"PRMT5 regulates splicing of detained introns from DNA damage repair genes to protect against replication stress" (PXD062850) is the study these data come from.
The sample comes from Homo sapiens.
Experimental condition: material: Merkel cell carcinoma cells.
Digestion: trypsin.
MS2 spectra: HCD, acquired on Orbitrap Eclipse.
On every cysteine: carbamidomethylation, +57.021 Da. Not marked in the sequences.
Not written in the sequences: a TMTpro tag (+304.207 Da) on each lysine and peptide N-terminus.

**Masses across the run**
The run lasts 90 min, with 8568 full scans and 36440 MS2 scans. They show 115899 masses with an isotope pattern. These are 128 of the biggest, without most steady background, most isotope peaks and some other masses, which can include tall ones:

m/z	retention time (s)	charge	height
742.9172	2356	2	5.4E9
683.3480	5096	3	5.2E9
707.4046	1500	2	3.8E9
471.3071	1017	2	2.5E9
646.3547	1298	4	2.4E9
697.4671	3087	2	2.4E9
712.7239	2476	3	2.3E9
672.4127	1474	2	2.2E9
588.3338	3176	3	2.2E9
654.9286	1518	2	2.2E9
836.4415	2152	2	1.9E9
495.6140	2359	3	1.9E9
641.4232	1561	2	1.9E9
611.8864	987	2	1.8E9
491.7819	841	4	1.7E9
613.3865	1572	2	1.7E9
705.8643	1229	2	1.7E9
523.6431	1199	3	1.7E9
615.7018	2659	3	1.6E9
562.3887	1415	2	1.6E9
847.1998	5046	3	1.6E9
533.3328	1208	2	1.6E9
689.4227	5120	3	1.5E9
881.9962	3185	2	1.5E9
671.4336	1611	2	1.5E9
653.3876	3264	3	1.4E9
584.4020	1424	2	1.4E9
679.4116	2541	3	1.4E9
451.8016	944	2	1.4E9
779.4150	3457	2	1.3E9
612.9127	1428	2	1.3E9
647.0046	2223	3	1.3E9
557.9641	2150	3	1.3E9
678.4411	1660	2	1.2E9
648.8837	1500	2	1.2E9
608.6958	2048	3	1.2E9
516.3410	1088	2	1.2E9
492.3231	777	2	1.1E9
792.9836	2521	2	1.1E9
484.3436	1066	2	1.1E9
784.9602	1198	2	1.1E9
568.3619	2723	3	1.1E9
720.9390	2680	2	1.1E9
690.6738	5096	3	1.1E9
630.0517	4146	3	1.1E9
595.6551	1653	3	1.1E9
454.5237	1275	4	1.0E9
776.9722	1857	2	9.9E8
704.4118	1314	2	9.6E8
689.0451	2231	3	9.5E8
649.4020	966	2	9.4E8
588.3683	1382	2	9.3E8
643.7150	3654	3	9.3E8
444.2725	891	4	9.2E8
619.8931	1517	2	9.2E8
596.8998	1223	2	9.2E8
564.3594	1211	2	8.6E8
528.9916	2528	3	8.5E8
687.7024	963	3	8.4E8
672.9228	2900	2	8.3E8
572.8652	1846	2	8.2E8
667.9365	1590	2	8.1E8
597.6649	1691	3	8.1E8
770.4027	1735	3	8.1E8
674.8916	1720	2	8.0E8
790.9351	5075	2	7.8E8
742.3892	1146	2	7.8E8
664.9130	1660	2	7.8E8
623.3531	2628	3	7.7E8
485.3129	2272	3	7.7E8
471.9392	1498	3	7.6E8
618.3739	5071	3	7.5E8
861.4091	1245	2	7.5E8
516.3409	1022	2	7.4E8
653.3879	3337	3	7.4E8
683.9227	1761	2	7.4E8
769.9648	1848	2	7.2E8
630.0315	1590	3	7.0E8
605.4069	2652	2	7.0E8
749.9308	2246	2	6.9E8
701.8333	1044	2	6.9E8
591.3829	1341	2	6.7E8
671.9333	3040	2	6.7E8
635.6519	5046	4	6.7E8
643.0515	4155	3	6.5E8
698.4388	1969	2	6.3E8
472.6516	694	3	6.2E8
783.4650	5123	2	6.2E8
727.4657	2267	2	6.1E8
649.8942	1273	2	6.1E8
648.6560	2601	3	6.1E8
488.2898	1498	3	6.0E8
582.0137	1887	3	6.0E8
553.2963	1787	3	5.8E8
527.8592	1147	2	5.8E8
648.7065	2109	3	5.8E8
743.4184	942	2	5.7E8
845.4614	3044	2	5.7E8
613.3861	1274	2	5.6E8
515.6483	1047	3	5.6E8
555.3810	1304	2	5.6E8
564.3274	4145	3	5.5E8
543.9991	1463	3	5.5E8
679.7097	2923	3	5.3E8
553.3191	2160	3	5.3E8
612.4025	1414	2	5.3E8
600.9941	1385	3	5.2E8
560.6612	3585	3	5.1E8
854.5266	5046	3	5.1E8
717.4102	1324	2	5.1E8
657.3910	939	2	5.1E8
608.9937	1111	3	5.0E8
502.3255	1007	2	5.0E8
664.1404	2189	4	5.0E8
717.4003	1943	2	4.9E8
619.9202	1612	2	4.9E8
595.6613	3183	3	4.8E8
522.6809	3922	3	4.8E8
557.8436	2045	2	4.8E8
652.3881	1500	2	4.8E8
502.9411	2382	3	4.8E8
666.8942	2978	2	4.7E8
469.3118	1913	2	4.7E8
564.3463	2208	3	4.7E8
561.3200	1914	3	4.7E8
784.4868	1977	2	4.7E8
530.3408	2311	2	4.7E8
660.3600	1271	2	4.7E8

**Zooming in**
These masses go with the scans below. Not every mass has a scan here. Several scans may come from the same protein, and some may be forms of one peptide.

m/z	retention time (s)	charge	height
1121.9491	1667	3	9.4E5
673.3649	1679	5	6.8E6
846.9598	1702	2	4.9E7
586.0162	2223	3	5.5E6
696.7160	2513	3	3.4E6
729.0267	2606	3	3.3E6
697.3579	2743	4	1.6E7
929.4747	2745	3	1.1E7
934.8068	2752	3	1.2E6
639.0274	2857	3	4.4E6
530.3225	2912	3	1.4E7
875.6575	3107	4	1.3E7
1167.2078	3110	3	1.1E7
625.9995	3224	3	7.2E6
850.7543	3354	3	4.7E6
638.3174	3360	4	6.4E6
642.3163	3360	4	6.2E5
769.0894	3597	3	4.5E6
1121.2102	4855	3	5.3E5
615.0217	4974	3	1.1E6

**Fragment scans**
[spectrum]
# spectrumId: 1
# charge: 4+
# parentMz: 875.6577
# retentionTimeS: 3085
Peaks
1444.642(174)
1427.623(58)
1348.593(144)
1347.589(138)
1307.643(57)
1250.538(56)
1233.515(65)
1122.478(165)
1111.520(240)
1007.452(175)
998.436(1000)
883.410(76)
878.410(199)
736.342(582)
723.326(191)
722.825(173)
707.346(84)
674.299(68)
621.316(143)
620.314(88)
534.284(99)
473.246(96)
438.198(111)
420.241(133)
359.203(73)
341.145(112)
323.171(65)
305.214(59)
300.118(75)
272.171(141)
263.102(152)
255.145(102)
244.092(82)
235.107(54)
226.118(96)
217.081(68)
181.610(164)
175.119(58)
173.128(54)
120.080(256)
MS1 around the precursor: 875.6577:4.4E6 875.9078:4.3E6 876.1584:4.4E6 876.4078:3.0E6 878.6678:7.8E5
Possible identities: {"DNSDFDLLTVSETANEPPQDEGNSFNSPR": "very strong, 99%"}
From: Eukaryotic translation initiation factor 3 subunit D (EIF3D, O15371)
Interpreted peaks: 120.080 (imm. F) | 175.119 (y1) | 217.081 (SE internal) | 226.118 (PQ internal) | 235.107 (SF internal) | 244.092 (NE internal) | 255.145 (y2-NH3) | 263.102 (DF internal) | 272.171 (y2) | 305.214 (whole tag) | 323.171 (PPQ internal) | 341.145 (NEP internal) | 359.203 (y3) | 420.241 (b1) | 438.198 (NEPP internal) | 473.246 (y4) | 534.284 (b2) | 620.314 (y5) | 621.316 (b3) | 674.299 (y12++) | 707.346 (y6) | 722.825 (y13++) | 723.326 (y13++ 13C) | 736.342 (b4) | 878.410 (y8) | 883.410 (b5) | 998.436 (b6) | 1007.452 (y9) | 1111.520 (b7) | 1122.478 (y10) | 1233.515 (y11-NH3) | 1250.538 (y11) | 1307.643 (b9-H2O) | 1347.589 (y12) | 1348.593 (y12 13C) | 1427.623 (y13-NH3) | 1444.642 (y13)

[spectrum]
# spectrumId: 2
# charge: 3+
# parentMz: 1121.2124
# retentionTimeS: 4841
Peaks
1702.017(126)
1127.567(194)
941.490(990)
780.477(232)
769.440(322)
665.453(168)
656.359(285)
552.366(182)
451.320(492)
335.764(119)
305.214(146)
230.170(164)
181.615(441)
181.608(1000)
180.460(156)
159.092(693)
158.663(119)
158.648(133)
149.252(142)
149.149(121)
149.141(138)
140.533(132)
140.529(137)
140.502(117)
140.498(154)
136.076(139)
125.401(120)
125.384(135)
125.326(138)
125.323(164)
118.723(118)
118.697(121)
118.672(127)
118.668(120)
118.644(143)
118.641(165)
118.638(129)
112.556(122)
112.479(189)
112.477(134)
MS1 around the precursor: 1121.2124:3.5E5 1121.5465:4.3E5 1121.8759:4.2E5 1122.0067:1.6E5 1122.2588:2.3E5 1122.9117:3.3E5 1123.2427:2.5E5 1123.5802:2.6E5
Possible identities: {"STYLGDWYSVNWMEDSDVEDLTK": "strong, 90%"}
From: Legumain (LGMN, Q99538)
Interpreted peaks: 136.076 (imm. Y) | 159.092 (imm. W) | 305.214 (whole tag) | 451.320 (y1) | 552.366 (y2) | 656.359 (b3) | 665.453 (y3) | 769.440 (b4) | 780.477 (y4) | 941.490 (b6) | 1127.567 (b7)

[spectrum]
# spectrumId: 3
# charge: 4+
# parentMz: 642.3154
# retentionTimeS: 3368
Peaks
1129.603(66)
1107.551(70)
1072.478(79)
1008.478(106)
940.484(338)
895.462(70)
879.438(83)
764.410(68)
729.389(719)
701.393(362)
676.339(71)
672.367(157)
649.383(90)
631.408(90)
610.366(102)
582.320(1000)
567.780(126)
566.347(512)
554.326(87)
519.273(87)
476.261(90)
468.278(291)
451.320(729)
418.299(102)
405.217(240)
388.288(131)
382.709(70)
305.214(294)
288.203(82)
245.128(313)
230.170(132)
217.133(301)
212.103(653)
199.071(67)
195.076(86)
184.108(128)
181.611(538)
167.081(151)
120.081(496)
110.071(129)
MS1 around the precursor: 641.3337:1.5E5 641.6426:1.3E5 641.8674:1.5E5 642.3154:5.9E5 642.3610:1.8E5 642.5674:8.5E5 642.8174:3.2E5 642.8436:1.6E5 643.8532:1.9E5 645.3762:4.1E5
Possible identities: {"YNFPNPNPFVEDDM[Oxidation]DK": "strong, 90%"}
From: Eukaryotic translation initiation factor 3 subunit D (EIF3D, O15371)
Interpreted peaks: 120.081 (imm. F) | 184.108 (PN-CO internal) | 212.103 (PN internal) | 217.133 (FP-CO internal) | 245.128 (FP internal) | 305.214 (whole tag) | 451.320 (y1) | 468.278 (b1) | 554.326 (a2) | 566.347 (y2) | 582.320 (b2) | 649.383 (y3-CH4SO) | 701.393 (a3) | 729.389 (b3) | 764.410 (y4-CH4SO) | 879.438 (y5-CH4SO) | 940.484 (b5) | 1008.478 (y6-CH4SO) | 1072.478 (y6) | 1107.551 (y7-CH4SO)

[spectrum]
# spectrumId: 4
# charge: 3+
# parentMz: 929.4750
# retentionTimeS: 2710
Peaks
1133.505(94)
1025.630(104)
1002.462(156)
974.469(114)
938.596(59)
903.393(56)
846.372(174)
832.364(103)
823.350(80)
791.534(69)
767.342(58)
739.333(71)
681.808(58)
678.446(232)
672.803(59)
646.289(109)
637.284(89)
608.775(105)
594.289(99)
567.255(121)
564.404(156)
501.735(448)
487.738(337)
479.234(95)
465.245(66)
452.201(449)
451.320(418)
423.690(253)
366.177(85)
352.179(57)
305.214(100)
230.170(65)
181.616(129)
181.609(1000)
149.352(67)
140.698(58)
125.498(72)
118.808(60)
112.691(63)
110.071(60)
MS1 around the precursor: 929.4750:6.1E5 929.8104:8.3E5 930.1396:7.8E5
Possible identities: {"CEHDGVMTGANGEVSFINIK": "very strong, 99%"}
From: Eukaryotic translation initiation factor 3 subunit D (EIF3D, O15371)
Interpreted peaks: 110.071 (imm. H) | 305.214 (whole tag) | 366.177 (b3++) | 423.690 (b4++) | 451.320 (y1) | 452.201 (b5++) | 465.245 (b1) | 501.735 (b6++) | 564.404 (y2) | 567.255 (b7++) | 594.289 (b2) | 608.775 (b8-H2O++) | 637.284 (b9-H2O++) | 646.289 (b9++) | 672.803 (b10-H2O++) | 678.446 (y3) | 681.808 (b10++) | 767.342 (b12++) | 791.534 (y4) | 823.350 (b13-NH3++) | 846.372 (b4) | 903.393 (b5) | 938.596 (y5) | 974.469 (a6) | 1002.462 (b6) | 1025.630 (y6) | 1133.505 (b7)

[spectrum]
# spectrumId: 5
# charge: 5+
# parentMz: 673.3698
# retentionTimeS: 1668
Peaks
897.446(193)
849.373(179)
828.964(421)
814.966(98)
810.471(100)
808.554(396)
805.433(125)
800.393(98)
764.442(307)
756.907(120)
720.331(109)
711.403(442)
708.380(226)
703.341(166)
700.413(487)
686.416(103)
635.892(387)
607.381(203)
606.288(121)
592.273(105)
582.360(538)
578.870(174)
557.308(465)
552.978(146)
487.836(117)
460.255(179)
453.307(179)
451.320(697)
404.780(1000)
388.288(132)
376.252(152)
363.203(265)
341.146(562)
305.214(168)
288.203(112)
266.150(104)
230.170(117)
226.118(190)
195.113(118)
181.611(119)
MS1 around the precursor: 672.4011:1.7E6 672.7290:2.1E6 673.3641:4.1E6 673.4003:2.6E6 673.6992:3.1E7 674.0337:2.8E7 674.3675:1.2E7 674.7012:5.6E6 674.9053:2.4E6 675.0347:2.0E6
Possible identities: {"AKPPPGGGEQEPPPPPAPQDVEMK": "very strong, 99%"}
From: 26S proteasome non-ATPase regulatory subunit 3 (PSMD3, O43242)
Interpreted peaks: 195.113 (PP internal) | 226.118 (PQ internal) | 266.150 (PPA internal) | 305.214 (whole tag) | 341.146 (PQD internal) | 363.203 (PPPA internal) | 376.252 (b1) | 404.780 (b2++) | 451.320 (y1) | 453.307 (b3++) | 460.255 (PPPPA internal) | 557.308 (PPPPPA internal) | 578.870 (b6++) | 582.360 (y2) | 606.288 (PPAPQD internal) | 607.381 (b7++) | 635.892 (b8++) | 700.413 (b9++) | 708.380 (y10++) | 711.403 (y3) | 756.907 (y11++) | 764.442 (b10++) | 805.433 (y12++) | 808.554 (b2) | 810.471 (y4) | 828.964 (b11++)

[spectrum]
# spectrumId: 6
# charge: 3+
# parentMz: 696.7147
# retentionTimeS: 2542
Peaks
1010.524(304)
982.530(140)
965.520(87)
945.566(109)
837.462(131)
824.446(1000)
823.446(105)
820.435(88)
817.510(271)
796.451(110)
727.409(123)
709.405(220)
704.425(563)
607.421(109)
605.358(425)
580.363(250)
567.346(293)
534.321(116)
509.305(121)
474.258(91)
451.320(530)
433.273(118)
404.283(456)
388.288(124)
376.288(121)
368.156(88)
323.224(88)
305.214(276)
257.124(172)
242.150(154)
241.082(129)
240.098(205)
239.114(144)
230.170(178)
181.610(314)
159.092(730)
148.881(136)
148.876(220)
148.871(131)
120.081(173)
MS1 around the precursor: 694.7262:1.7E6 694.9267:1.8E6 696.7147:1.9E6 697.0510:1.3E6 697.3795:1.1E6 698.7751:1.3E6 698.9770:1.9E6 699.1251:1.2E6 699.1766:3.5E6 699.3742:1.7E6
Possible identities: no confident match

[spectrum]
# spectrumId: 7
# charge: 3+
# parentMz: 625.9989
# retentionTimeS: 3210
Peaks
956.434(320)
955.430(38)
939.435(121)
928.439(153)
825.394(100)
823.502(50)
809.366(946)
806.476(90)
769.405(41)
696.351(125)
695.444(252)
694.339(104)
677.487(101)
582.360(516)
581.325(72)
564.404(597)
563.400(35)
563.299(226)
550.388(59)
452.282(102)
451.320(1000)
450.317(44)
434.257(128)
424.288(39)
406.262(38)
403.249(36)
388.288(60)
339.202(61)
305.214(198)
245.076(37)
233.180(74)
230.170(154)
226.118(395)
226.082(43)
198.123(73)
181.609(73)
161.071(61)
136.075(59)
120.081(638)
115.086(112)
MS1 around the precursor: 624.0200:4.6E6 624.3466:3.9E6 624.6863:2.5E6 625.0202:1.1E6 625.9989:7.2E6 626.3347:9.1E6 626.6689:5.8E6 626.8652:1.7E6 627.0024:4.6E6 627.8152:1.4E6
Possible identities: {"EEMDFPQLMK": "very strong, 99%"}
From: Eukaryotic translation initiation factor 3 subunit D (EIF3D, O15371)
Interpreted peaks: 120.081 (imm. F) | 198.123 (PQ-CO internal) | 226.118 (PQ internal) | 305.214 (whole tag) | 339.202 (PQL internal) | 406.262 (a1) | 434.257 (b1) | 451.320 (y1) | 563.299 (b2) | 582.360 (y2) | 694.339 (b3) | 695.444 (y3) | 806.476 (y4-NH3) | 809.366 (b4) | 823.502 (y4) | 928.439 (a5) | 956.434 (b5)

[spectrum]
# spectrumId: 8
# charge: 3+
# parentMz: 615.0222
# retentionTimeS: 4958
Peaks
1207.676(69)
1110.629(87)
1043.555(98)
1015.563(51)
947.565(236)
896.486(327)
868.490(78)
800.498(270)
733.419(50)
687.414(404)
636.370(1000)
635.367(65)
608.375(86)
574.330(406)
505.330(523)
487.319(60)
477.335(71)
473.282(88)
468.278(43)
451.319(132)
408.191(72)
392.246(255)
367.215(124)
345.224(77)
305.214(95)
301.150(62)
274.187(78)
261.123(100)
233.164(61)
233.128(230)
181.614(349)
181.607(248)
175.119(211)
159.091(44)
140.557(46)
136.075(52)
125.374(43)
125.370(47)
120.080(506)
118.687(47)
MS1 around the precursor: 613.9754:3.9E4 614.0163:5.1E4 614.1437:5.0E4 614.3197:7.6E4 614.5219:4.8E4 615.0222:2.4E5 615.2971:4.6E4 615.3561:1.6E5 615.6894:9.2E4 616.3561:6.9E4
Possible identities: {"SLMPYFLLTQAVR": "very strong, 99%"}
From: 26S proteasome non-ATPase regulatory subunit 3 (PSMD3, O43242)
Interpreted peaks: 120.080 (imm. F) | 136.075 (imm. Y) | 175.119 (y1) | 233.128 (PY-CO internal) | 261.123 (PY internal) | 274.187 (y2) | 301.150 (TQA internal) | 305.214 (whole tag) | 345.224 (y3) | 392.246 (b1) | 408.191 (PYF internal) | 473.282 (y4) | 477.335 (a2) | 487.319 (b2-H2O) | 505.330 (b2) | 574.330 (y5) | 608.375 (a3) | 636.370 (b3) | 687.414 (y6) | 733.419 (b4) | 800.498 (y7) | 868.490 (a5) | 896.486 (b5) | 947.565 (y8) | 1015.563 (a6) | 1043.555 (b6) | 1110.629 (y9) | 1207.676 (y10)

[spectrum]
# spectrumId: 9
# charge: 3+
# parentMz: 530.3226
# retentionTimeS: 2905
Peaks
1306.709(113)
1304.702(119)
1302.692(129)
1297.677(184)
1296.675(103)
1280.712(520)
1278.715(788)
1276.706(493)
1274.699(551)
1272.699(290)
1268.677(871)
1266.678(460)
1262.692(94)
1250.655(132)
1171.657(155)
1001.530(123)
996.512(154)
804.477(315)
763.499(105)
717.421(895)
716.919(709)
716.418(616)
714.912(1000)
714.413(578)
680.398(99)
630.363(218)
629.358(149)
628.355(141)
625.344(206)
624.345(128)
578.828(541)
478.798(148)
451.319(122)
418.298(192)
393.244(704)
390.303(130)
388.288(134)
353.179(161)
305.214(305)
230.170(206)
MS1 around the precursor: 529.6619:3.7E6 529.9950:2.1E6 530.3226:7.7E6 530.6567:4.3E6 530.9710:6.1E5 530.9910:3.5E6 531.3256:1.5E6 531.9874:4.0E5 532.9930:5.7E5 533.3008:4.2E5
Possible identities: no reliable match

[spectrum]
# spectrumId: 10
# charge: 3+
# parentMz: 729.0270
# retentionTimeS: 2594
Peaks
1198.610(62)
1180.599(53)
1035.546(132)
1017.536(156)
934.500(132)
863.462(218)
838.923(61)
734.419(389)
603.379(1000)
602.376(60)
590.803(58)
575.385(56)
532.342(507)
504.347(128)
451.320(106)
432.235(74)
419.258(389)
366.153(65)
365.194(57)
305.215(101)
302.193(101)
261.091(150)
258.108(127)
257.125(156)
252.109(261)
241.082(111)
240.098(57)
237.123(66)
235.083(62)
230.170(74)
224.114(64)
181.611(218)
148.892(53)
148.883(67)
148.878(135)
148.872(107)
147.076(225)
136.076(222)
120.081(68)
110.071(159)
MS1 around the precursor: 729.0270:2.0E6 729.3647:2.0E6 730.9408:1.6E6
Possible identities: {"NLAMEATYINHNFSQQ": "very strong, 99%"}
From: Eukaryotic translation initiation factor 3 subunit D (EIF3D, O15371)
Interpreted peaks: 110.071 (imm. H) | 120.081 (imm. F) | 136.076 (imm. Y) | 147.076 (y1) | 224.114 (NH-CO internal) | 252.109 (NH internal) | 257.125 (y2-H2O) | 258.108 (y2-NH3) | 261.091 (ME internal) | 305.215 (whole tag) | 365.194 (INH internal) | 366.153 (NHN internal) | 419.258 (b1) | 504.347 (a2) | 532.342 (b2) | 575.385 (a3) | 603.379 (b3) | 734.419 (b4) | 838.923 (b12++) | 863.462 (b5) | 934.500 (b6) | 1017.536 (b7-H2O) | 1035.546 (b7) | 1180.599 (b8-H2O) | 1198.610 (b8)

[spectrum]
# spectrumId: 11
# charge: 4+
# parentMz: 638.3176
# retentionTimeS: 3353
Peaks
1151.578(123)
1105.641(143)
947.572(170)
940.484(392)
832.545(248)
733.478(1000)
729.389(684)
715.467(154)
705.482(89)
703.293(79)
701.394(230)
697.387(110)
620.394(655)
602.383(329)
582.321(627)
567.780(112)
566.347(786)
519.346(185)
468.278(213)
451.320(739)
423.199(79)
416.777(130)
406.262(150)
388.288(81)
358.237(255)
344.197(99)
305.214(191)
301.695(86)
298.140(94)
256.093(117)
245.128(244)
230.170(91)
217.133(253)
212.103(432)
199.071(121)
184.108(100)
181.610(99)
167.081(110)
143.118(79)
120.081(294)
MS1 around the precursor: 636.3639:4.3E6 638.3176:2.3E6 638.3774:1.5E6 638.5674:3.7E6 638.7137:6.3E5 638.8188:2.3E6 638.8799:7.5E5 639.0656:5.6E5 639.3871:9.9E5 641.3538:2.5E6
Relative to scan 3, this peptide measures about 15.99 Da lighter. Shared peaks include that scan's b1, b2, b3, b5, y1 and y2.
Possible identities: {"YNFPNPNPFVEDDMDK": "very strong, 99%"}
From: Eukaryotic translation initiation factor 3 subunit D (EIF3D, O15371)
Interpreted peaks: 120.081 (imm. F) | 184.108 (PN-CO internal) | 212.103 (PN internal) | 217.133 (FP-CO internal) | 245.128 (FP internal) | 305.214 (whole tag) | 344.197 (PFV internal) | 423.199 (PNPN internal) | 451.320 (y1) | 468.278 (b1) | 566.347 (y2) | 582.321 (b2) | 697.387 (y3) | 701.394 (a3) | 703.293 (PFVEDD internal) | 729.389 (b3) | 940.484 (b5) | 1151.578 (b7)

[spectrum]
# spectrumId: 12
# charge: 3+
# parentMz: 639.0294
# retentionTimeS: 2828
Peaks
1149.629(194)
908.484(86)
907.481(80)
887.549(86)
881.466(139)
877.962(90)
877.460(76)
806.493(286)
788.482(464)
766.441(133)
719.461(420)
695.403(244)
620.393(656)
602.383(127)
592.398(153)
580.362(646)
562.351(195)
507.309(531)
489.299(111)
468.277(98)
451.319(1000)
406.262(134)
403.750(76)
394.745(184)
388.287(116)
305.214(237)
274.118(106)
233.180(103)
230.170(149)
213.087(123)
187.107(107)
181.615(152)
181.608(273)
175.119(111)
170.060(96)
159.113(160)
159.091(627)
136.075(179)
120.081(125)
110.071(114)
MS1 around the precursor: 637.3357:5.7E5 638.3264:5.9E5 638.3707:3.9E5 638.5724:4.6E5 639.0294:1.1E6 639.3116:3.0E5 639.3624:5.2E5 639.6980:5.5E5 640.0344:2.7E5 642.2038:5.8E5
Possible identities: {"TTIVSVEDWEK": "very strong, 99%"}
From: E3 ubiquitin-protein ligase RNF123 (RNF123, Q5XPI4)
Interpreted peaks: 159.091 (imm. W) | 159.113 (VS-CO internal) | 187.107 (VS internal) | 305.214 (whole tag) | 406.262 (b1) | 451.319 (y1) | 489.299 (b2-H2O) | 507.309 (b2) | 562.351 (y2-H2O) | 580.362 (y2) | 592.398 (a3) | 602.383 (b3-H2O) | 620.393 (b3) | 719.461 (b4) | 766.441 (y3) | 788.482 (b5-H2O) | 806.493 (b5) | 881.466 (y4) | 887.549 (b6-H2O) | 1149.629 (b8)

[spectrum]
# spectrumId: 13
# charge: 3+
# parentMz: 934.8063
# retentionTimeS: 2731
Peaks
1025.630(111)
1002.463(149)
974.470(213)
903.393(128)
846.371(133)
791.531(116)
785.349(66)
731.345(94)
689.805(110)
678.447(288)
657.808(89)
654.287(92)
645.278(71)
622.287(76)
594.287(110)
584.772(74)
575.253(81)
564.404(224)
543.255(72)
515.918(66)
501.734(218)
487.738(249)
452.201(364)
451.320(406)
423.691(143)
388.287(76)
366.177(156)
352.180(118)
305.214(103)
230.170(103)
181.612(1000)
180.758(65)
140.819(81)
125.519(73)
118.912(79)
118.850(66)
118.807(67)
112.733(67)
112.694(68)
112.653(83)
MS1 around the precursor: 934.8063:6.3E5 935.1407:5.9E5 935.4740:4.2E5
Relative to scan 4, the neutral mass is about 15.99 Da heavier. Shared peaks include scan 4's b5++, b6, b6++, y1, y2, y3, y4 and y6. Shifted by that mass, divided by the ion's charge: scan 4's b7++ to 575.253, b9++ to 654.287, b10++ to 689.805.
Possible identities: {"CEHDGVM[Oxidation]TGANGEVSFINIK": "very strong, 99%"}
From: Eukaryotic translation initiation factor 3 subunit D (EIF3D, O15371)
Interpreted peaks: 305.214 (whole tag) | 366.177 (b3++) | 423.691 (b4++) | 451.320 (y1) | 452.201 (b5++) | 501.734 (b6++) | 564.404 (y2) | 575.253 (b7++) | 594.287 (b2) | 645.278 (b9-H2O++) | 654.287 (b9++) | 678.447 (y3) | 689.805 (b10++) | 731.345 (b3) | 791.531 (y4) | 846.371 (b4) | 903.393 (b5) | 974.470 (a6) | 1002.463 (b6) | 1025.630 (y6)

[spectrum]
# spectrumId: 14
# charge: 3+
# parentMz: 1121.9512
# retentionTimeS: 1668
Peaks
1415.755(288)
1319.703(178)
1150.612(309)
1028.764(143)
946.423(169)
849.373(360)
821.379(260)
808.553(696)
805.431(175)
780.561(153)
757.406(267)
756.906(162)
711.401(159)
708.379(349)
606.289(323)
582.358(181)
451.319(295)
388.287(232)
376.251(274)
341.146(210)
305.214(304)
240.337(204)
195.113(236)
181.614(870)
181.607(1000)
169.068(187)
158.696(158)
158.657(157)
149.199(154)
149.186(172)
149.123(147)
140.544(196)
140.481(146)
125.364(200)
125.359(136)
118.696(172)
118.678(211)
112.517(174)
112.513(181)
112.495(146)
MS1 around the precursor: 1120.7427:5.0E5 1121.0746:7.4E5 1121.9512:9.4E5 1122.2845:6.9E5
Possible identities: {"AKPPPGGGEQEPPPPPAPQDVEMK picked at isotope +1": "strong, 90%"}
From: 26S proteasome non-ATPase regulatory subunit 3 (PSMD3, O43242)
Interpreted peaks: 305.214 (whole tag) | 341.146 (PQD internal) | 376.251 (b1) | 451.319 (y1) | 582.358 (y2) | 606.289 (PPAPQD internal) | 708.379 (y10++) | 711.401 (y3) | 756.906 (y11++) | 757.406 (y11++ 13C) | 780.561 (a2) | 805.431 (y12++) | 808.553 (b2) | 1150.612 (y7) | 1415.755 (y10)

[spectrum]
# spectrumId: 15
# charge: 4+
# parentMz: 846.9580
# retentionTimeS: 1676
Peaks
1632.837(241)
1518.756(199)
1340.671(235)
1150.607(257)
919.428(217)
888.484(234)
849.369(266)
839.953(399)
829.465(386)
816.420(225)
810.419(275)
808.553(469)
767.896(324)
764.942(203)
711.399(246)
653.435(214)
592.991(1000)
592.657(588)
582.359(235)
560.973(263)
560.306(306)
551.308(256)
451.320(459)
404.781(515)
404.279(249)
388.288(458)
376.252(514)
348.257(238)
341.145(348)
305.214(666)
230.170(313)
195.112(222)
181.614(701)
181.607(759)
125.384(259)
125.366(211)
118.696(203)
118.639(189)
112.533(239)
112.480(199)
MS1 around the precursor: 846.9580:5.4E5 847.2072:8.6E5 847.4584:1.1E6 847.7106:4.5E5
Possible identities: {"AKPPPGGGEQEPPPPPAPQDVEMK plus a sodium ion in place of a proton (+21.982 Da), site not determined": "weak, 40%", "another sequence or form": "weak, 60%"}
From: 26S proteasome non-ATPase regulatory subunit 3 (PSMD3, O43242), if the peptide is right
Interpreted peaks: 305.214 (whole tag) | 348.257 (a1) | 376.252 (b1) | 404.781 (b2++) | 451.320 (y1) | 582.359 (y2) | 711.399 (y3) | 767.896 (y11++) | 808.553 (b2) | 816.420 (y12++) | 1340.671 (y9)

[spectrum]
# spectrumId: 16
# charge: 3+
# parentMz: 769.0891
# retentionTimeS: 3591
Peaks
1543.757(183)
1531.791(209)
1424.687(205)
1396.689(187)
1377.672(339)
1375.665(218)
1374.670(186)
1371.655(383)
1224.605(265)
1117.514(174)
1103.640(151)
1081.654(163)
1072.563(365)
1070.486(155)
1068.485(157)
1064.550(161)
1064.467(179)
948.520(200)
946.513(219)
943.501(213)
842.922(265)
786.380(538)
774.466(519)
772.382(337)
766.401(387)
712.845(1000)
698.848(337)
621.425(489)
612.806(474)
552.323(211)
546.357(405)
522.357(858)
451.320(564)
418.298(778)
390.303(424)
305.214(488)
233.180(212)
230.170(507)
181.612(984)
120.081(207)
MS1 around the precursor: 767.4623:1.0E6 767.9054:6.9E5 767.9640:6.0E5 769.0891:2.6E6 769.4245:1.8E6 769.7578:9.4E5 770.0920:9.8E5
Possible identities: {"LQLDSPEDAEFIVAK with a sodium ion in place of a proton (+21.982 Da); the site is not settled": "strong, 90%"}
From: 26S proteasome non-ATPase regulatory subunit 3 (PSMD3, O43242)
Interpreted peaks: 120.081 (imm. F) | 305.214 (whole tag) | 390.303 (a1) | 418.298 (b1) | 451.320 (y1) | 522.357 (y2) | 546.357 (b2) | 621.425 (y3) | 766.401 (y11++) | 774.466 (b4) | 1081.654 (y7) | 1224.605 (b8) | 1396.689 (a10) | 1424.687 (b10) | 1531.791 (y11)

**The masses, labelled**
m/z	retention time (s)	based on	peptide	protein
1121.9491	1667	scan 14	AKPPPGGGEQEPPPPPAPQDVEMK picked at isotope +1	PSMD3
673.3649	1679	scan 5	AKPPPGGGEQEPPPPPAPQDVEMK	PSMD3
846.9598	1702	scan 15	AKPPPGGGEQEPPPPPAPQDVEMK, carrying a sodium ion in place of a proton (+21.982 Da) at an undetermined site (only a guess)	PSMD3, if the peptide is right
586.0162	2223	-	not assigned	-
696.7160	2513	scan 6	not assigned	-
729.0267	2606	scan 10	NLAMEATYINHNFSQQ	EIF3D
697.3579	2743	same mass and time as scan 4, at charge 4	CEHDGVMTGANGEVSFINIK	EIF3D
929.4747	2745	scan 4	CEHDGVMTGANGEVSFINIK	EIF3D
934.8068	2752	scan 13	CEHDGVM[Oxidation]TGANGEVSFINIK	EIF3D
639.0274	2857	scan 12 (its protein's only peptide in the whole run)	TTIVSVEDWEK	RNF123 (rests on one peptide)
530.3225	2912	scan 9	not assigned	-
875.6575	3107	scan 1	DNSDFDLLTVSETANEPPQDEGNSFNSPR	EIF3D
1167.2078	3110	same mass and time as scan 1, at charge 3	DNSDFDLLTVSETANEPPQDEGNSFNSPR	EIF3D
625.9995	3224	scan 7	EEMDFPQLMK	EIF3D
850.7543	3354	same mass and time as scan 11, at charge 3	YNFPNPNPFVEDDMDK	EIF3D
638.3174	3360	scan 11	YNFPNPNPFVEDDMDK	EIF3D
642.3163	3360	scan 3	YNFPNPNPFVEDDM[Oxidation]DK	EIF3D
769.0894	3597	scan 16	LQLDSPEDAEFIVAK and a sodium ion in place of a proton (+21.982 Da), position not fixed by the fragments	PSMD3
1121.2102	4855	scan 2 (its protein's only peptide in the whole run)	STYLGDWYSVNWMEDSDVEDLTK	LGMN (rests on one peptide)
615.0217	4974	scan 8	SLMPYFLLTQAVR	PSMD3

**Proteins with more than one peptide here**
- Scans 1, 3, 4, 7, 10, 11 and 13: 5 peptides of Eukaryotic translation initiation factor 3 subunit D (EIF3D, O15371). These scans cover residues 172-181, 282-326, 335-350 and 375-394 of its 548 residues.
- Scans 5, 8, 14 and 16: 3 peptides of 26S proteasome non-ATPase regulatory subunit 3 (PSMD3, O43242). These scans cover residues 15-38, 356-368 and 426-440 of its 534 residues. Scan 15 may belong here too.